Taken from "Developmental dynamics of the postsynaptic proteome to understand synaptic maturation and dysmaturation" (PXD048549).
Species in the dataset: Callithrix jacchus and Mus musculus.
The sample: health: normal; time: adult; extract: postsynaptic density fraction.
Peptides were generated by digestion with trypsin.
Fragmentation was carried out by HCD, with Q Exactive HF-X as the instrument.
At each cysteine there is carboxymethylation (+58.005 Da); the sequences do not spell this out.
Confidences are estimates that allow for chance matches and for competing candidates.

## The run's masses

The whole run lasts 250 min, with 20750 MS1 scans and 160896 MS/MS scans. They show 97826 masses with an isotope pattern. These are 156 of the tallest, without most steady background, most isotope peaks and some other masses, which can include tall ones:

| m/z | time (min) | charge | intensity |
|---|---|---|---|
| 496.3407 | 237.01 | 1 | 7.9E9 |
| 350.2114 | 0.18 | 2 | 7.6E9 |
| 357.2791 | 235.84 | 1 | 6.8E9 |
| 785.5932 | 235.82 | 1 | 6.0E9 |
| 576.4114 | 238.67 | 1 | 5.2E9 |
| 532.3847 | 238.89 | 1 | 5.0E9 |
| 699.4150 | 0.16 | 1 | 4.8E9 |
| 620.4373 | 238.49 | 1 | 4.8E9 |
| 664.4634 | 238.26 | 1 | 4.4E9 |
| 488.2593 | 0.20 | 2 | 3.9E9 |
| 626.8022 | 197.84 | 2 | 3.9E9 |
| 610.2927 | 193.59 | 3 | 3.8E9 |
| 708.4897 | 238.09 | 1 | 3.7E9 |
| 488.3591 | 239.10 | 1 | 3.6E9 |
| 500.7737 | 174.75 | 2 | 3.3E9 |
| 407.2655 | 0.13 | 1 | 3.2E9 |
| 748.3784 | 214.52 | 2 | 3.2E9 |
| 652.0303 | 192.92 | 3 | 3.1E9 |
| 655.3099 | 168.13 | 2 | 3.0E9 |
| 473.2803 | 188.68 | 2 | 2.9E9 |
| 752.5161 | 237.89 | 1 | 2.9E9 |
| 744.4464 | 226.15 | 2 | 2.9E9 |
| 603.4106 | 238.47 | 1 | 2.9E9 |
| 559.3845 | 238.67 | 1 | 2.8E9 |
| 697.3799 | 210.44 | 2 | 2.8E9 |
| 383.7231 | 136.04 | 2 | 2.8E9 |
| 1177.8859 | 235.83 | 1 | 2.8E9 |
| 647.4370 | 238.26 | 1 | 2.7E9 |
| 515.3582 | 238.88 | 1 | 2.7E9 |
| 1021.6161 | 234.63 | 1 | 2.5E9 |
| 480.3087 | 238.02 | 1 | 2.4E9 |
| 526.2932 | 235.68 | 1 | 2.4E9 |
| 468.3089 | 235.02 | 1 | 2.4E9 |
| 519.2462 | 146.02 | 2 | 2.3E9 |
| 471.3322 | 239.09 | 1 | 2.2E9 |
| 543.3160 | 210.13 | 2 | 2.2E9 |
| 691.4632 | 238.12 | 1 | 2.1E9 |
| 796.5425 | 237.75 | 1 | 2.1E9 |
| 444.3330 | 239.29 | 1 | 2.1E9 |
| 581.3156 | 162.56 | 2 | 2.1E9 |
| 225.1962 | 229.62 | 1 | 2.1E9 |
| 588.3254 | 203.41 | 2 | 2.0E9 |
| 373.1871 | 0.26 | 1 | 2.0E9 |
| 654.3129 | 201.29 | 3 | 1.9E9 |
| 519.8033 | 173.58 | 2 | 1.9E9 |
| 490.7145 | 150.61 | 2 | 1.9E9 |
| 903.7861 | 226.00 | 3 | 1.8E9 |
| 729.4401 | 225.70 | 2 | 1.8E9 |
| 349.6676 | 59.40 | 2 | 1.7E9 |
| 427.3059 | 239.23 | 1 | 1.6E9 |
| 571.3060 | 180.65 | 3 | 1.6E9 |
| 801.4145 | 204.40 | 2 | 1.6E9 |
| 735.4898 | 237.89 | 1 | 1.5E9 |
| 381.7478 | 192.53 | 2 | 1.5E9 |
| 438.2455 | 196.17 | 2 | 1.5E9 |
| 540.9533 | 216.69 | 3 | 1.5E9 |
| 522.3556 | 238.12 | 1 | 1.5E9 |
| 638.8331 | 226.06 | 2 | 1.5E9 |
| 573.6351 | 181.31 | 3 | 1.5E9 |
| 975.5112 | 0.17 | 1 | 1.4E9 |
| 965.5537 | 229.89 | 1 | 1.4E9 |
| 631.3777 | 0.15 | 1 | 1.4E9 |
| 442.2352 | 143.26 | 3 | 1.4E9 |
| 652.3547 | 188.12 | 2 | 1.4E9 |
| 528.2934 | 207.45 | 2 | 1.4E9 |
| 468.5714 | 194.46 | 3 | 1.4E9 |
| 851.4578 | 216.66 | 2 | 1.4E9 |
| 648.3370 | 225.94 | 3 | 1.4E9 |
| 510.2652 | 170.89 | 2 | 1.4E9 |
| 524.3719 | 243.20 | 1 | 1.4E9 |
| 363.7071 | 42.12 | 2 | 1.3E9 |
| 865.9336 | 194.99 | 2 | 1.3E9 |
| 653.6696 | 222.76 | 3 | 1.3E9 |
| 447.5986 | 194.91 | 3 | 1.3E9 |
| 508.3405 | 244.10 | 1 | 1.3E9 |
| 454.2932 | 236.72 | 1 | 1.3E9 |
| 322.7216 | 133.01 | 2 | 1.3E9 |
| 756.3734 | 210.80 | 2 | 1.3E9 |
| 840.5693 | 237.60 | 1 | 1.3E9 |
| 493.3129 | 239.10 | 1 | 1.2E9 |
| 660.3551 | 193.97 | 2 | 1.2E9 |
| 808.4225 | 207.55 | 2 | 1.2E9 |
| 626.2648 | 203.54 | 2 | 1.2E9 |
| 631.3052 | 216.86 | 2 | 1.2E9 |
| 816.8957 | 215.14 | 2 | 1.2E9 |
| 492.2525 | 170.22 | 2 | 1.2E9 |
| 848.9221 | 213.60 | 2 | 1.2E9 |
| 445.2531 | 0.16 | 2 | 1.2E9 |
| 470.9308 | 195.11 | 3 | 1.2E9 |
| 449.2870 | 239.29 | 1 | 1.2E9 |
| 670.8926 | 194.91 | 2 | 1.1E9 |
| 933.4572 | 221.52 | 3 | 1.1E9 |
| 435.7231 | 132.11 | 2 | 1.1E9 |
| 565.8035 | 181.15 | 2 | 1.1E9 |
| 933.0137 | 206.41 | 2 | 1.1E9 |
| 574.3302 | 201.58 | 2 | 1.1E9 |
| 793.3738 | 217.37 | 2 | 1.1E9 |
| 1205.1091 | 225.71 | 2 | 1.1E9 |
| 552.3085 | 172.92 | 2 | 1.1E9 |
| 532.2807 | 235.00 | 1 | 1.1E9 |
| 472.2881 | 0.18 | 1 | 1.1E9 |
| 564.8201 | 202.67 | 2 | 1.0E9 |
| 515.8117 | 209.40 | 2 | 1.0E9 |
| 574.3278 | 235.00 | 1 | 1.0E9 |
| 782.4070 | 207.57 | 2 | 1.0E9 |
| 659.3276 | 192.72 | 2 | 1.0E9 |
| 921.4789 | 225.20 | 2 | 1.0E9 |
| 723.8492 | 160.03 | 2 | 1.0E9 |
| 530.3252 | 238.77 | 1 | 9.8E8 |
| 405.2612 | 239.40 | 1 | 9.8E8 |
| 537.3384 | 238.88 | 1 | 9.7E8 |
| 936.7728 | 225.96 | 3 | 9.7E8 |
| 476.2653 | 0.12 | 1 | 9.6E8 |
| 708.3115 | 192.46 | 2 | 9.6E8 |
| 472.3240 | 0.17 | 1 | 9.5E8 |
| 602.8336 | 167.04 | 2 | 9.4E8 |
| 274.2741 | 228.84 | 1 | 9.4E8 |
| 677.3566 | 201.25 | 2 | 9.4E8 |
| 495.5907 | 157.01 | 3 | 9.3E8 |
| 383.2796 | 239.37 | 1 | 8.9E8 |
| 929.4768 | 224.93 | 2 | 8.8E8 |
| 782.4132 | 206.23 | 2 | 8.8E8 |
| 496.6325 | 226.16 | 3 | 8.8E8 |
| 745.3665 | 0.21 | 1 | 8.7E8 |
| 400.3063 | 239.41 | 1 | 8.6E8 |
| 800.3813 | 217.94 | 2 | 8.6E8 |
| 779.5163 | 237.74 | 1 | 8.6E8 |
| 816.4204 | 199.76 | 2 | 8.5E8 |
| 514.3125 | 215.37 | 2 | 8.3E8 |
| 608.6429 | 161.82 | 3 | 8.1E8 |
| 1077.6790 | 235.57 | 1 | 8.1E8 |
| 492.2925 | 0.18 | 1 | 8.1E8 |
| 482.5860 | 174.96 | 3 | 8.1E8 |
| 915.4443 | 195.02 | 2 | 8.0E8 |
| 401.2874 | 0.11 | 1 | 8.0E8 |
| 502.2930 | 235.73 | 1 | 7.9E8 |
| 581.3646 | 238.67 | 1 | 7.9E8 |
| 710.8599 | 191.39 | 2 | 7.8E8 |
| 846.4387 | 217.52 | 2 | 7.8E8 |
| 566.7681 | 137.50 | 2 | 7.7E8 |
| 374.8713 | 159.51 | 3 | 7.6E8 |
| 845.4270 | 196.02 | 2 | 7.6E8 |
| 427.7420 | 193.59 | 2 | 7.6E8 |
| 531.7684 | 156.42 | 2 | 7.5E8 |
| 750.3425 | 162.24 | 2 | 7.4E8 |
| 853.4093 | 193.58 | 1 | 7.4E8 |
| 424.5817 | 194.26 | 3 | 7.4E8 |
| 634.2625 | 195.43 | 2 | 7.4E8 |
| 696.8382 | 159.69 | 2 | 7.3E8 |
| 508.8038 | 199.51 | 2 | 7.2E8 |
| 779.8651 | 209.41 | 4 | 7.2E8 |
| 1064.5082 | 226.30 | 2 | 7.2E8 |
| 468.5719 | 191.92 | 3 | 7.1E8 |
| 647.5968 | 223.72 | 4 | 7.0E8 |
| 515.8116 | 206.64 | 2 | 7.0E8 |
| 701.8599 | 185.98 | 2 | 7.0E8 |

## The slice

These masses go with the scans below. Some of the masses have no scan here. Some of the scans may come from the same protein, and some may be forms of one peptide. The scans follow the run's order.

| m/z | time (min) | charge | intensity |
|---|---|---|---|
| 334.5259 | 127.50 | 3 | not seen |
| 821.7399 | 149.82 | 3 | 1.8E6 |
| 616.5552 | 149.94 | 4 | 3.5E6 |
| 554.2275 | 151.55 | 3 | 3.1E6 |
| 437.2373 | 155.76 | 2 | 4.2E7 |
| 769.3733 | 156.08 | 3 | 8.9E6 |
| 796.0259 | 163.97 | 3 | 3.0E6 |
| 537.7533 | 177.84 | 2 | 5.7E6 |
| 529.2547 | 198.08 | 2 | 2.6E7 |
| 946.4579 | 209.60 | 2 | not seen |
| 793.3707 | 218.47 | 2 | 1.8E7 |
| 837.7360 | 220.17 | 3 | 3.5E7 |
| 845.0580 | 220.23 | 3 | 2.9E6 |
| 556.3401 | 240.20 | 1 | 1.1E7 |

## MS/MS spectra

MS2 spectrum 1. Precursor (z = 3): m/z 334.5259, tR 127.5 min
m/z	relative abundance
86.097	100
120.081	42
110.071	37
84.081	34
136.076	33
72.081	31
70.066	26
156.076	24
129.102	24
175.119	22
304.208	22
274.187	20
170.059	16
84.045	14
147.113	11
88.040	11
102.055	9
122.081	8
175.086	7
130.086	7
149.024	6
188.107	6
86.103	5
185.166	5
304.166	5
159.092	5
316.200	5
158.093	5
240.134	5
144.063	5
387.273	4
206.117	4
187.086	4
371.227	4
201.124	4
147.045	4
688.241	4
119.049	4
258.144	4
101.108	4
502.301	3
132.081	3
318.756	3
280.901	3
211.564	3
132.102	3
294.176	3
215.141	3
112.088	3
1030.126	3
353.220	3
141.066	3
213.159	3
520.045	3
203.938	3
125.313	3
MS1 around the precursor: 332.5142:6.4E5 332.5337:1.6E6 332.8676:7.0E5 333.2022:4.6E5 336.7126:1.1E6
Call: KELEDLVR 0.99
Peak assignments:
mz,ion
72.08,imm(V)
84.05,imm(E-H2O)
84.08,imm(K-NH3)
86.10,imm(L/I)
88.04,imm(D)
101.11,a1
102.06,imm(E)
112.09,imm(R-NH3)
158.09,y1-NH3
175.12,y1
240.13,b2-H2O
258.14,b2
274.19,y2
353.22,b3-H2O
371.23,b3
387.27,y3
502.30,y4

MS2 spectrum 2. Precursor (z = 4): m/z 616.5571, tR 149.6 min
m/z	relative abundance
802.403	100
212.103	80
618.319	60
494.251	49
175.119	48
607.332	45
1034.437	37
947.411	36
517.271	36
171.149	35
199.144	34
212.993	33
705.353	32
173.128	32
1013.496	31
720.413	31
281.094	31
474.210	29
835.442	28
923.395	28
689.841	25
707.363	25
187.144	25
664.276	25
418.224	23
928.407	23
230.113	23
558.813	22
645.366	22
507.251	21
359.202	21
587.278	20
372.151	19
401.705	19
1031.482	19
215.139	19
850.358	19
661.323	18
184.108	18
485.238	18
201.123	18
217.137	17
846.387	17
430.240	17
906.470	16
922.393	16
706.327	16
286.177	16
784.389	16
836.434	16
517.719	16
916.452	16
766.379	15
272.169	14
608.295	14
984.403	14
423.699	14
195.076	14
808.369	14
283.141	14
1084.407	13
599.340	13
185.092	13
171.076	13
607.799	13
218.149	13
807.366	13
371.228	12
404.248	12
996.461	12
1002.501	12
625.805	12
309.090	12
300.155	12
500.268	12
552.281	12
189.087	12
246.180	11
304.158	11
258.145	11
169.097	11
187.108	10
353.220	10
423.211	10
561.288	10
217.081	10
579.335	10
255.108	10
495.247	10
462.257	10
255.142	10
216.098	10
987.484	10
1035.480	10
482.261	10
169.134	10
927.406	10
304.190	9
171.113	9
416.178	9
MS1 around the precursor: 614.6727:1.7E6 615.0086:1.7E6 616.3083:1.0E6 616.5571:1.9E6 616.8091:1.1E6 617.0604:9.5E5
Call: REHAIIDAQSEAGAPNPSTSASPR with an M+1 precursor 0.99
Peak assignments:
mz,ion
175.12,y1
255.14,y2-NH3
272.17,y2
283.14,internal APN
300.16,internal IDA
359.20,y3
401.71,y8(2+)
416.18,internal AQSE
418.22,b7(2+)
423.21,b3
430.24,y4
494.25,b4
507.25,y10(2+)
517.27,y5
552.28,b10-H2O(2+)
561.29,b10(2+)
579.34,a5
607.33,b5
618.32,y6
625.81,b11(2+)
661.32,b12(2+)
689.84,b13(2+)
705.35,y7
706.33,y15-NH3(2+)
720.41,b6
784.39,y8-H2O
802.40,y8
835.44,b7
906.47,b8
916.45,y9
996.46,y10-NH3
1013.50,y10

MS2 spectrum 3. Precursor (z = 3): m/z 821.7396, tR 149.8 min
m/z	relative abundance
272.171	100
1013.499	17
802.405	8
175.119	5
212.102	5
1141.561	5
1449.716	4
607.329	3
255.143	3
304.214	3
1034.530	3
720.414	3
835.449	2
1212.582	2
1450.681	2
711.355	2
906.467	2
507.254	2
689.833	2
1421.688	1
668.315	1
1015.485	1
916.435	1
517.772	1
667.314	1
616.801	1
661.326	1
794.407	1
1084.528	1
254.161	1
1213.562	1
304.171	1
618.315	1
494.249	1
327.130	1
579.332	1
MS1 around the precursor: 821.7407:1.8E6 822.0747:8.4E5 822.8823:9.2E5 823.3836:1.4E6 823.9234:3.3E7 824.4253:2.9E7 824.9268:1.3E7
Call: REHAIIDAQSEAGAPNPSTSASPR with an M+1 precursor 0.99
Peak assignments:
mz,ion
175.12,y1
212.10,internal PN
254.16,y2-H2O
255.14,y2-NH3
272.17,y2
304.17,b5(2+)
494.25,b4
507.25,y10(2+)
517.77,b9(2+)
579.33,a5
607.33,b5
616.80,b11-H2O(2+)
618.32,y6
661.33,b12(2+)
689.83,b13(2+)
720.41,b6
802.41,y8
835.45,b7
906.47,b8
916.44,y9
1013.50,y10
1034.53,b9
1084.53,y11
1141.56,y12
1212.58,y13
1449.72,b14

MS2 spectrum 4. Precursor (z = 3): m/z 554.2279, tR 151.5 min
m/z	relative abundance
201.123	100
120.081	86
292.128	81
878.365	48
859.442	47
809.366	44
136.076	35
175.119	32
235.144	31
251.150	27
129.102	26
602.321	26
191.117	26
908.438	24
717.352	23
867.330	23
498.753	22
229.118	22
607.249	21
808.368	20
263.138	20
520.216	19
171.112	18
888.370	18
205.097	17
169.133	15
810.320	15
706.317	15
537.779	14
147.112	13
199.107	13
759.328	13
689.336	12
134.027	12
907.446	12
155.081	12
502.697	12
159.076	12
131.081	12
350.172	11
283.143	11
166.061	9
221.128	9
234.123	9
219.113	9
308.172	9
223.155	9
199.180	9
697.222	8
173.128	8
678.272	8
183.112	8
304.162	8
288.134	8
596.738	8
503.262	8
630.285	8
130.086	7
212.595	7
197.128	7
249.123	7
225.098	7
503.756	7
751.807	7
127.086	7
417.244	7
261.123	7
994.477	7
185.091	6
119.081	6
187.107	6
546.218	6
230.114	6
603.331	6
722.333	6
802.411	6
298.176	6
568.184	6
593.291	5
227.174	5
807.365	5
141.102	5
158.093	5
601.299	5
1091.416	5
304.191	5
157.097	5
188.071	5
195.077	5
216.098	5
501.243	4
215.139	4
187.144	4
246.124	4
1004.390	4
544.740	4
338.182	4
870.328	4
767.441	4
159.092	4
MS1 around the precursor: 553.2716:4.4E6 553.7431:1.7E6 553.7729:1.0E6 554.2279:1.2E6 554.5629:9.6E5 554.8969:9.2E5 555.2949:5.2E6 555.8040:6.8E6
Call: GTFYTSHCVSPSCR 0.99
Peak assignments:
mz,ion
120.08,imm(F)
131.08,a2
136.08,imm(Y)
158.09,y1-NH3
159.08,b2
175.12,y1
288.13,b3-H2O
502.70,y8(2+)
520.22,y4
546.22,y9(2+)
596.74,y10(2+)
607.25,y5
678.27,y11(2+)
706.32,y6
751.81,y12(2+)
867.33,y7
1004.39,y8
1091.42,y9

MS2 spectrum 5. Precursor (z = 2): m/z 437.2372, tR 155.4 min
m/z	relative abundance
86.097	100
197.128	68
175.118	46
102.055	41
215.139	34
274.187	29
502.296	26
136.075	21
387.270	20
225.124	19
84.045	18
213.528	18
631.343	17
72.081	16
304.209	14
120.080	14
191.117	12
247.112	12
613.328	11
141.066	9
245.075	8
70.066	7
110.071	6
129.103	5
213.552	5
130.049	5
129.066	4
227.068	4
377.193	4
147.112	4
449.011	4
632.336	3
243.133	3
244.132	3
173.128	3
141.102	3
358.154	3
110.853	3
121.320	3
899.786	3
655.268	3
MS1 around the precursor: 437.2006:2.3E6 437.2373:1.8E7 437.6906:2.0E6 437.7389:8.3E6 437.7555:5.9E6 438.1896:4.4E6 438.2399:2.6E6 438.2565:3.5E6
Compared with scan 1, this peptide measures about 128.10 Da lighter. The peaks in common include scan 1's y1, y2, y3 and y4. Moved by the same mass: that scan's b3 to 243.13 (b2 here).
Call: ELEDLVR 0.98
Peak assignments:
mz,ion
72.08,imm(V)
84.05,imm(E-H2O)
86.10,imm(L/I)
102.06,a1
175.12,y1
215.14,a2
225.12,b2-H2O
243.13,b2
245.08,internal ED
274.19,y2
387.27,y3
502.30,y4
613.33,y5-H2O
631.34,y5

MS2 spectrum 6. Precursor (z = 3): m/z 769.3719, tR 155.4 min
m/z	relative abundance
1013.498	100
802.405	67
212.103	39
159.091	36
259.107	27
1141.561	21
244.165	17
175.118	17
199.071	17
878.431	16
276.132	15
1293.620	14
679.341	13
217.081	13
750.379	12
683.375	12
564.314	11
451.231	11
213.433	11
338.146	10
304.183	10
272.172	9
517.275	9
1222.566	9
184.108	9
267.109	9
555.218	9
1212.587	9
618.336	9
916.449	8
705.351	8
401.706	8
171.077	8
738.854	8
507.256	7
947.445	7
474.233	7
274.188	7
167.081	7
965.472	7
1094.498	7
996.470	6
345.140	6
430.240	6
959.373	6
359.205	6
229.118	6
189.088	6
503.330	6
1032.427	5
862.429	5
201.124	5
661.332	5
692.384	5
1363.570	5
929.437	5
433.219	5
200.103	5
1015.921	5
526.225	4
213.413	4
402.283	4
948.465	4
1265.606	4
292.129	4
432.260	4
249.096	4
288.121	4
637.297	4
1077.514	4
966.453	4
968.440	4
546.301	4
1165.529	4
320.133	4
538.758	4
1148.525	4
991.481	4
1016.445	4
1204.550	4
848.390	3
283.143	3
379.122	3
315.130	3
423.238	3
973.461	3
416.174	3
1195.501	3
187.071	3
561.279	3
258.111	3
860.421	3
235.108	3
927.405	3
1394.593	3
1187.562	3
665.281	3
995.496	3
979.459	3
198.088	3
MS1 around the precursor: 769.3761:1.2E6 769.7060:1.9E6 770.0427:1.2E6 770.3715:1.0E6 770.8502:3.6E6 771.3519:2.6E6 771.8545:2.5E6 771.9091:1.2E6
Call: EHAIIDAQSEAGAPNPSTSASPR 0.99
Peak assignments:
mz,ion
171.08,internal ST-H2O
175.12,y1
184.11,internal PN-CO
187.07,internal DA
189.09,internal ST
199.07,internal SE-H2O
200.10,internal AQ
201.12,internal ID-CO
212.10,internal PN
217.08,internal SE
229.12,internal ID
249.10,b2-H2O
258.11,internal EAG
267.11,b2
272.17,y2
288.12,internal SEA
315.13,internal DAQ
320.13,b3-H2O
338.15,b3
345.14,internal QSE
359.21,y3
401.71,y8(2+)
416.17,internal AQSE
423.24,a4
430.24,y4
433.22,b4-H2O
451.23,b4
474.23,b9-H2O(2+)
507.26,y10(2+)
517.28,y5
538.76,b10-H2O(2+)
546.30,b5-H2O
564.31,b5
661.33,b6-H2O
679.34,b6
705.35,y7
750.38,b7
802.41,y8
860.42,b8-H2O
878.43,b8
916.45,y9
947.45,b9-H2O
965.47,b9
995.50,y10-H2O
996.47,y10-NH3
1013.50,y10
1094.50,b10
1141.56,y12
1148.53,b11-NH3
1165.53,b11
1204.55,b12-H2O
1212.59,y13
1222.57,b12
1265.61,a13
1293.62,b13

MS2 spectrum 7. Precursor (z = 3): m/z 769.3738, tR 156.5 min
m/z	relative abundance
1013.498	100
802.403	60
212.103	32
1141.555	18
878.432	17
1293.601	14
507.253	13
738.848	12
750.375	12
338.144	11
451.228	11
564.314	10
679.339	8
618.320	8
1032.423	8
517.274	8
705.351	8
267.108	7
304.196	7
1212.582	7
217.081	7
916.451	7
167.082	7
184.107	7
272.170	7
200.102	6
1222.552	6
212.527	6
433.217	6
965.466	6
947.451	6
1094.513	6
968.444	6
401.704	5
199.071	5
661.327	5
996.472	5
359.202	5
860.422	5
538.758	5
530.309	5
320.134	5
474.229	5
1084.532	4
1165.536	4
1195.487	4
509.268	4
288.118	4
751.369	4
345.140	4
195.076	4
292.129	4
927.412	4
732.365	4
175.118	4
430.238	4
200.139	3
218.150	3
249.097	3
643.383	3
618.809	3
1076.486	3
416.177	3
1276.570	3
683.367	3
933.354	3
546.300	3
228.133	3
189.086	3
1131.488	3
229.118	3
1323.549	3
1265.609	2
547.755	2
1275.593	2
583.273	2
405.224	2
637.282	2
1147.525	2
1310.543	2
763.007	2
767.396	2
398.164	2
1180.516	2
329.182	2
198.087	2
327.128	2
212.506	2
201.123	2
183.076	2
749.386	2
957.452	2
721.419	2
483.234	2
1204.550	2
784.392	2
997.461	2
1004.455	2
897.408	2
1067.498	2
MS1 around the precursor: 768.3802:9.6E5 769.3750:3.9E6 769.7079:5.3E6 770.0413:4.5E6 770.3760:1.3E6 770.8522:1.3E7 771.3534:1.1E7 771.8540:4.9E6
The same precursor as scan 6. The peaks in common include that scan's y7, y8, y8(2+), y9, y10, y10(2+), y12 and y13.
Call: EHAIIDAQSEAGAPNPSTSASPR 0.99
Peak assignments:
mz,ion
175.12,y1
184.11,internal PN-CO
189.09,internal ST
199.07,internal SE-H2O
200.10,internal AQ
201.12,internal ID-CO
212.10,internal PN
217.08,internal SE
229.12,internal ID
249.10,b2-H2O
267.11,b2
272.17,y2
288.12,internal SEA
320.13,b3-H2O
327.13,internal QSE-H2O
338.14,b3
345.14,internal QSE
359.20,y3
401.70,y8(2+)
416.18,internal AQSE
430.24,y4
433.22,b4-H2O
451.23,b4
474.23,b9-H2O(2+)
483.23,b9(2+)
507.25,y10(2+)
517.27,y5
538.76,b10-H2O(2+)
546.30,b5-H2O
547.76,b10(2+)
564.31,b5
583.27,b11(2+)
618.32,y6
661.33,b6-H2O
679.34,b6
705.35,y7
732.37,b7-H2O
750.38,b7
784.39,y8-H2O
802.40,y8
860.42,b8-H2O
878.43,b8
916.45,y9
947.45,b9-H2O
965.47,b9
996.47,y10-NH3
1013.50,y10
1067.50,y11-NH3
1076.49,b10-H2O
1084.53,y11
1094.51,b10
1141.56,y12
1147.53,b11-H2O
1165.54,b11
1204.55,b12-H2O
1212.58,y13
1222.55,b12
1265.61,a13
1275.59,b13-H2O
1276.57,b13-NH3
1293.60,b13

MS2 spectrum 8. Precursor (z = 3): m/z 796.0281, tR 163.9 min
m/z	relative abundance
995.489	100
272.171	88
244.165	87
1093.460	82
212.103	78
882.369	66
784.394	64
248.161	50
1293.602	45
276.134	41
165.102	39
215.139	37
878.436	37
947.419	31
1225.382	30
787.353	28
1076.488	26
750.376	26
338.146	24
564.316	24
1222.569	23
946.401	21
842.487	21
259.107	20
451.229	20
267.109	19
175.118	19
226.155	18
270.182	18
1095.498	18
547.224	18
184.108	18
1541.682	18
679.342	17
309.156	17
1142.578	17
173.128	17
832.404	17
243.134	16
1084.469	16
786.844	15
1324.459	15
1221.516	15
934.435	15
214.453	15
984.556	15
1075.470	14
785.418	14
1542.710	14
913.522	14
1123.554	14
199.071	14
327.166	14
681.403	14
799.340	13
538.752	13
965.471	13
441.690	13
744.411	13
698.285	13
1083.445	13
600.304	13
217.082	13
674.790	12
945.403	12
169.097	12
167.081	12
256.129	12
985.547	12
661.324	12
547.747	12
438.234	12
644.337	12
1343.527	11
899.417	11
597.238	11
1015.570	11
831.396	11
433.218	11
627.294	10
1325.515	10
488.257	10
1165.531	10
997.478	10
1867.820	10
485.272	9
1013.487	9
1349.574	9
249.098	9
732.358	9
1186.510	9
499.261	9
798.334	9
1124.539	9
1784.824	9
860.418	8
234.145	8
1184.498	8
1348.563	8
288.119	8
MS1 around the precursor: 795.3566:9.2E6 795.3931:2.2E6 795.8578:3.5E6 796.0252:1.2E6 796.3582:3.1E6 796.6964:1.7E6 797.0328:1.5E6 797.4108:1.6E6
Relative to scan 7, the neutral mass is about 79.96 Da heavier. The peaks in common include scan 7's b6, b7, b8, b9, b12, b13, y1 and y2. Moved by the same mass, divided by the ion's charge: that scan's y5 to 597.24, y6 to 698.29, y8 to 882.37, y8(2+) to 441.69, y10 to 1093.46.
Call: EHAIIDAQSEAGAPNPSTSAS[Phospho]PR 0.90; else EHAIIDAQSEAGAPNPSTS[Phospho]ASPR 0.10
Peak assignments under the best match:
mz,ion
169.10,internal AP
175.12,y1
184.11,internal PN-CO
199.07,internal SE-H2O
212.10,internal PN
217.08,internal SE
249.10,b2-H2O
267.11,b2
272.17,y2
288.12,internal SEA
309.16,internal PNP
338.15,b3
433.22,b4-H2O
441.69,y8(2+)
451.23,b4
499.26,y5-H3PO4
538.75,b10-H2O(2+)
564.32,b5
597.24,y5
600.30,y6-H3PO4
661.32,b6-H2O
679.34,b6
698.29,y6
750.38,b7
784.39,y8-H3PO4
860.42,b8-H2O
878.44,b8
882.37,y8
965.47,b9
995.49,y10-H3PO4
1093.46,y10
1123.55,y12-H3PO4
1221.52,y12
1222.57,b12
1293.60,b13

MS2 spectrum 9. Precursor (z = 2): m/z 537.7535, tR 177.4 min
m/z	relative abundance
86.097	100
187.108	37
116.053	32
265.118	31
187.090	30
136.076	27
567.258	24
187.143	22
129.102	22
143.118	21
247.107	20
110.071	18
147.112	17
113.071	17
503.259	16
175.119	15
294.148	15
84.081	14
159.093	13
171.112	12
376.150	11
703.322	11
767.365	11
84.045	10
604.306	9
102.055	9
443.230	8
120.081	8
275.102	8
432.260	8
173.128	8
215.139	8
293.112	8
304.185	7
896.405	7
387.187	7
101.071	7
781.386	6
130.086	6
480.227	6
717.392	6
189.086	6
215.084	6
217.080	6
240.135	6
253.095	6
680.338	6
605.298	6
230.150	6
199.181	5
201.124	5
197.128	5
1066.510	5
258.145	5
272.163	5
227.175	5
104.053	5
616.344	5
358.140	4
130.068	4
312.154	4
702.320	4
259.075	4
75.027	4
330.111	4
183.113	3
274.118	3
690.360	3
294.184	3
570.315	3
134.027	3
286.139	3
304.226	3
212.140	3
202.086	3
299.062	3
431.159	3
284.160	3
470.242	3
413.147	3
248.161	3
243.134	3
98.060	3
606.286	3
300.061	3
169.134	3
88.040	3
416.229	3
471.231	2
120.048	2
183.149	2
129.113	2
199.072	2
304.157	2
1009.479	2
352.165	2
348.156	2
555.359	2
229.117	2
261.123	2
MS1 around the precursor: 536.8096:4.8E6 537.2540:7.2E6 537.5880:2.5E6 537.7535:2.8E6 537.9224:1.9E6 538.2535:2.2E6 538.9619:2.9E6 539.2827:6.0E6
Call: EYTLSWM[Oxidation]K with an M+1 precursor 0.99
Peak assignments:
mz,ion
84.05,imm(E-H2O)
84.08,imm(K-NH3)
86.10,imm(L/I)
102.06,a1
104.05,imm(M)
129.10,y1-H2O
130.09,y1-NH3
136.08,imm(Y)
147.11,y1
159.09,imm(W)
230.15,y2-CH4SO
265.12,a2
275.10,b2-H2O
293.11,b2
294.15,y2
376.15,b3-H2O
416.23,y3-CH4SO
480.23,y3
503.26,y4-CH4SO
567.26,y4
616.34,y5-CH4SO
680.34,y5
717.39,y6-CH4SO
781.39,y6

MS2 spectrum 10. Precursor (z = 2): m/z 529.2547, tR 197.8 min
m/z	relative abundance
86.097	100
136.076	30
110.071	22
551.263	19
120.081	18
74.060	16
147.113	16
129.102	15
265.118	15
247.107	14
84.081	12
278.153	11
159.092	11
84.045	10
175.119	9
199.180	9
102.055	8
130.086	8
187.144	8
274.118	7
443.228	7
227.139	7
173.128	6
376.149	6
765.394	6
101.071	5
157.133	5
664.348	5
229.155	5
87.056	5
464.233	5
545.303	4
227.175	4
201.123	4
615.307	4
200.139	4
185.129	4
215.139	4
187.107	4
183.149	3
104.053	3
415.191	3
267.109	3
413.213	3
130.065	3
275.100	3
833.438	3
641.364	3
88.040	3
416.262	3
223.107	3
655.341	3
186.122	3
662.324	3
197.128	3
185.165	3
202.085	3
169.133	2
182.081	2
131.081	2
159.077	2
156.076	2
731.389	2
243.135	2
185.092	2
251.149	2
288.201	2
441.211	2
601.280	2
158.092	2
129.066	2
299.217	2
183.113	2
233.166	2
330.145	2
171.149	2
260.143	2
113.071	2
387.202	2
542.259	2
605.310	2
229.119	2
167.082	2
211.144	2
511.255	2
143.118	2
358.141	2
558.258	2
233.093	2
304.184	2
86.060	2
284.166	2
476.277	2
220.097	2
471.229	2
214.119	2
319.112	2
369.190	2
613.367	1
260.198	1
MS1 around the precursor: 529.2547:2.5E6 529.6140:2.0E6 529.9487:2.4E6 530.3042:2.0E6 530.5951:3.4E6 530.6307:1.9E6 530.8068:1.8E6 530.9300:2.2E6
Call: EYTLSWMK 0.99
Peak assignments:
mz,ion
74.06,imm(T)
84.05,imm(E-H2O)
84.08,imm(K-NH3)
86.10,imm(L/I)
102.06,a1
104.05,imm(M)
129.10,y1-H2O
130.09,y1-NH3
136.08,imm(Y)
147.11,y1
159.09,imm(W)
173.13,internal LS-CO
183.11,internal LS-H2O
187.14,internal TL-CO
197.13,internal TL-H2O
201.12,internal LS
215.14,internal TL
260.14,y2-H2O
265.12,a2
274.12,internal SW
275.10,b2-H2O
278.15,y2
369.19,internal LSW-H2O
376.15,b3-H2O
387.20,internal LSW
464.23,y3
551.26,y4
664.35,y5
765.39,y6

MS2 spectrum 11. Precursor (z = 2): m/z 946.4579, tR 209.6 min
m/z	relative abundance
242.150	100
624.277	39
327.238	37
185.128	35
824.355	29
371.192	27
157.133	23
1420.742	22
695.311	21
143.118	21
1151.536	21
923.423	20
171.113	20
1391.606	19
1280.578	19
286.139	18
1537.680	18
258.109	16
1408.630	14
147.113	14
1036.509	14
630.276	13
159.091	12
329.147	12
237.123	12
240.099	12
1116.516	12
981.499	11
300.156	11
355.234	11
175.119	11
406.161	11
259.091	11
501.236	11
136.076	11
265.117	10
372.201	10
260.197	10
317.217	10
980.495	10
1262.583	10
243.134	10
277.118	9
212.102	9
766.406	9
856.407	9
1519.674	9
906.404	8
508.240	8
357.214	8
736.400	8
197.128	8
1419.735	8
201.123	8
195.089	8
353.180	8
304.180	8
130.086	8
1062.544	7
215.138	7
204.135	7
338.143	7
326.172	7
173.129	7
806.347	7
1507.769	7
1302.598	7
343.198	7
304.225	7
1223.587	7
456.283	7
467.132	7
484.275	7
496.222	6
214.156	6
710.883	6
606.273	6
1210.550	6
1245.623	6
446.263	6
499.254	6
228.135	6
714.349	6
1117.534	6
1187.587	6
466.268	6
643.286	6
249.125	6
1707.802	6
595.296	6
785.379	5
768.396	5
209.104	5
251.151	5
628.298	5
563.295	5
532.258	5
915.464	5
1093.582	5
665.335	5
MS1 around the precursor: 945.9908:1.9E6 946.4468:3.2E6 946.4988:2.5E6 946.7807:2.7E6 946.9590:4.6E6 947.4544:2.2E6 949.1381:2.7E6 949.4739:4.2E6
Call: IAGLEQEDLVEAHGTFY 0.99
Peak assignments:
mz,ion
136.08,imm(Y)
143.12,internal GL-CO
157.13,a2
171.11,internal GL
185.13,b2
195.09,internal HG
209.10,internal AH
214.16,a3
215.14,internal LE-CO
240.10,internal EQ-H2O
242.15,b3
243.13,internal LE
249.13,internal TF
258.11,internal EQ
300.16,internal GLE
327.24,a4
329.15,y2
338.14,internal EAH
353.18,internal LEQ-H2O
355.23,b4
371.19,internal LEQ
456.28,a5
466.27,b5-H2O
484.28,b5
624.28,y5
695.31,y6
806.35,y7-H2O
824.36,y7
856.41,b8
923.42,y8
1036.51,y9
1151.54,y10
1280.58,y11
1391.61,y12-NH3
1408.63,y12
1519.67,y13-H2O
1537.68,y13

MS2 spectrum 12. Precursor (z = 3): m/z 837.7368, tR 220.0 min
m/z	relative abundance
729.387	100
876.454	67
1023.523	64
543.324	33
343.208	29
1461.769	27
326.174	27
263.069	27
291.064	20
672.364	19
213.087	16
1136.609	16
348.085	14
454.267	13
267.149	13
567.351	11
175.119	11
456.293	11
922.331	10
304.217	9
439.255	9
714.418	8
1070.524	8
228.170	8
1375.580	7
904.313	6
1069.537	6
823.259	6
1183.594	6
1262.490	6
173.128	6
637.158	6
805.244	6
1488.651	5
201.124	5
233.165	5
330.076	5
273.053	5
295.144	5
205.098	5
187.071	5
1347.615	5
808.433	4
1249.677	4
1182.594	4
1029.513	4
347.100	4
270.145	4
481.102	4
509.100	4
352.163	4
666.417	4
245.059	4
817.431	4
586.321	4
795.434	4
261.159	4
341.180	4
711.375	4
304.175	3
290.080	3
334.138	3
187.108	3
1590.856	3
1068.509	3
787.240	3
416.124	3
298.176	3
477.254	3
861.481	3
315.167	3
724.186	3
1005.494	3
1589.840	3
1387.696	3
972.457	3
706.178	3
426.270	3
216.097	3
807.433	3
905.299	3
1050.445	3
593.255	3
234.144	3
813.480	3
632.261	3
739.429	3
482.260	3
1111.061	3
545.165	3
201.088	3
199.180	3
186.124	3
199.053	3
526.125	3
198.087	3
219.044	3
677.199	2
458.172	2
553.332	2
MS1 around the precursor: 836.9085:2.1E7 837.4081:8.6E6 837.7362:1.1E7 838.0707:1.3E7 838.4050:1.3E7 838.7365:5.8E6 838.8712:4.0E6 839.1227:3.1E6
Call: CEGCQSVVKPDIIFFGESLPAR 0.99
Peak assignments:
mz,ion
173.13,internal SL-CO
175.12,y1
187.07,internal EG
187.11,internal SV
198.09,internal QS-H2O
201.12,internal SL
205.10,internal FG
213.09,internal PD
216.10,internal QS
219.04,internal GC
228.17,internal VK
233.17,internal IF-CO
261.16,internal IF
263.07,a2
267.15,internal FF-CO
273.05,b2-H2O
290.08,internal CQ
291.06,b2
295.14,internal FF
298.18,internal SLP
315.17,internal QSV
330.08,b3-H2O
334.14,internal FGE
341.18,internal KPD
343.21,y3
347.10,internal GCQ
348.09,b3
352.16,internal FFG
439.26,internal PDII
454.27,internal KPDI
456.29,y4
481.10,a4
509.10,b4
543.32,y5
586.32,internal PDIIF
637.16,b5
672.36,y6
706.18,b6-H2O
711.38,y7-H2O
724.19,b6
729.39,y7
795.43,y14(2+)
805.24,b7-H2O
823.26,b7
876.45,y8
904.31,b8-H2O
905.30,b8-NH3
922.33,b8
1023.52,y9
1111.06,y20(2+)
1136.61,y10
1249.68,y11
1262.49,b11
1375.58,b12
1461.77,y13
1488.65,b13

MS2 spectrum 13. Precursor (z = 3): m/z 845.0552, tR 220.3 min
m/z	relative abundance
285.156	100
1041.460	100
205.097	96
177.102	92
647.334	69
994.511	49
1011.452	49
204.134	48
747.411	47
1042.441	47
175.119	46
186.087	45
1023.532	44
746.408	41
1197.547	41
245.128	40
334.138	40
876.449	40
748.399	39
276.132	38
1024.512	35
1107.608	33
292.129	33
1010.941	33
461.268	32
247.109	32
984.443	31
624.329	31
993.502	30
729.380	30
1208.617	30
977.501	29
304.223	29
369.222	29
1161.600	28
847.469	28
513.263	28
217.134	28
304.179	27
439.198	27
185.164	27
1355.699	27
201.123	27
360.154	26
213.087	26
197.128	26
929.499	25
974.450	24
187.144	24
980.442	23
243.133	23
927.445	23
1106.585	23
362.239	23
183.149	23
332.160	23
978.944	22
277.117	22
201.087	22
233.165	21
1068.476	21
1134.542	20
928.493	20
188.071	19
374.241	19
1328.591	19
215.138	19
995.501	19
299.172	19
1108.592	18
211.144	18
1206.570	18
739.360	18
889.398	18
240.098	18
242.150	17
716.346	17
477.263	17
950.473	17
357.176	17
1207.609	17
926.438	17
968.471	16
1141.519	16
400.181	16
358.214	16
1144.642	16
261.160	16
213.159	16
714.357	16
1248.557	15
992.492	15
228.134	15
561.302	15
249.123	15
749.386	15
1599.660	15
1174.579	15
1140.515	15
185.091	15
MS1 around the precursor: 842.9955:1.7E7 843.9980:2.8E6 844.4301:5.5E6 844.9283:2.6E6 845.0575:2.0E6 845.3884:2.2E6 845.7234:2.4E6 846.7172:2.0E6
Call: VGQLDPFLGM[Oxidation]MMGVGGGMDFDSKK 0.50; else VGQLDPFLGMM[Oxidation]MGVGGGMDFDSKK 0.45
Peak assignments under the best match:
mz,ion
285.16,b3
362.24,y3
477.26,y4
513.26,b5
624.33,y5
739.36,y6
978.94,y19-CH4SO(2+)
984.44,y9
1010.94,y19(2+)
1011.45,y19(2+) M+1
1041.46,y10
1068.48,y20(2+)
1140.52,y11
1141.52,y11 M+1
1197.55,y12
1328.59,y13

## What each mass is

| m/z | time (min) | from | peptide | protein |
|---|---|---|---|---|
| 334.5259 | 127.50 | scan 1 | KELEDLVR | SIRT2 |
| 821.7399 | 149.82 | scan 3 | REHAIIDAQSEAGAPNPSTSASPR with an M+1 precursor | SIRT2 |
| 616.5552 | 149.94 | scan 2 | REHAIIDAQSEAGAPNPSTSASPR with an M+1 precursor | SIRT2 |
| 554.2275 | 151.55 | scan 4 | GTFYTSHCVSPSCR | SIRT2 |
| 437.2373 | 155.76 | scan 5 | ELEDLVR | SIRT2 |
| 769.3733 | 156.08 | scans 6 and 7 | EHAIIDAQSEAGAPNPSTSASPR | SIRT2 |
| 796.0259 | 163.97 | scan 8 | EHAIIDAQSEAGAPNPSTSAS[Phospho]PR (site uncertain) | SIRT2 |
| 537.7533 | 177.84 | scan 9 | EYTLSWM[Oxidation]K with an M+1 precursor | SIRT2 |
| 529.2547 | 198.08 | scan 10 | EYTLSWMK | SIRT2 |
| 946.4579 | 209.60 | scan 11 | IAGLEQEDLVEAHGTFY | SIRT2 |
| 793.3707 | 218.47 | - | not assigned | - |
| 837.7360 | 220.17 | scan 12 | CEGCQSVVKPDIIFFGESLPAR | SIRT2 |
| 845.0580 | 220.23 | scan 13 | VGQLDPFLGM[Oxidation]MMGVGGGMDFDSKK (site uncertain) | SIRT2 |
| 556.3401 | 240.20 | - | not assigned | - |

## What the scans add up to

- Scans 1, 2, 3, 4, 5, 6, 7, 8, 9, 10, 11, 12 and 13: 9 peptides of NAD-dependent protein deacetylase (SIRT2, U3F1Y5). These scans cover residues 175-201, 203-210, 221-242, 290-313 and 339-370 of its 389 residues.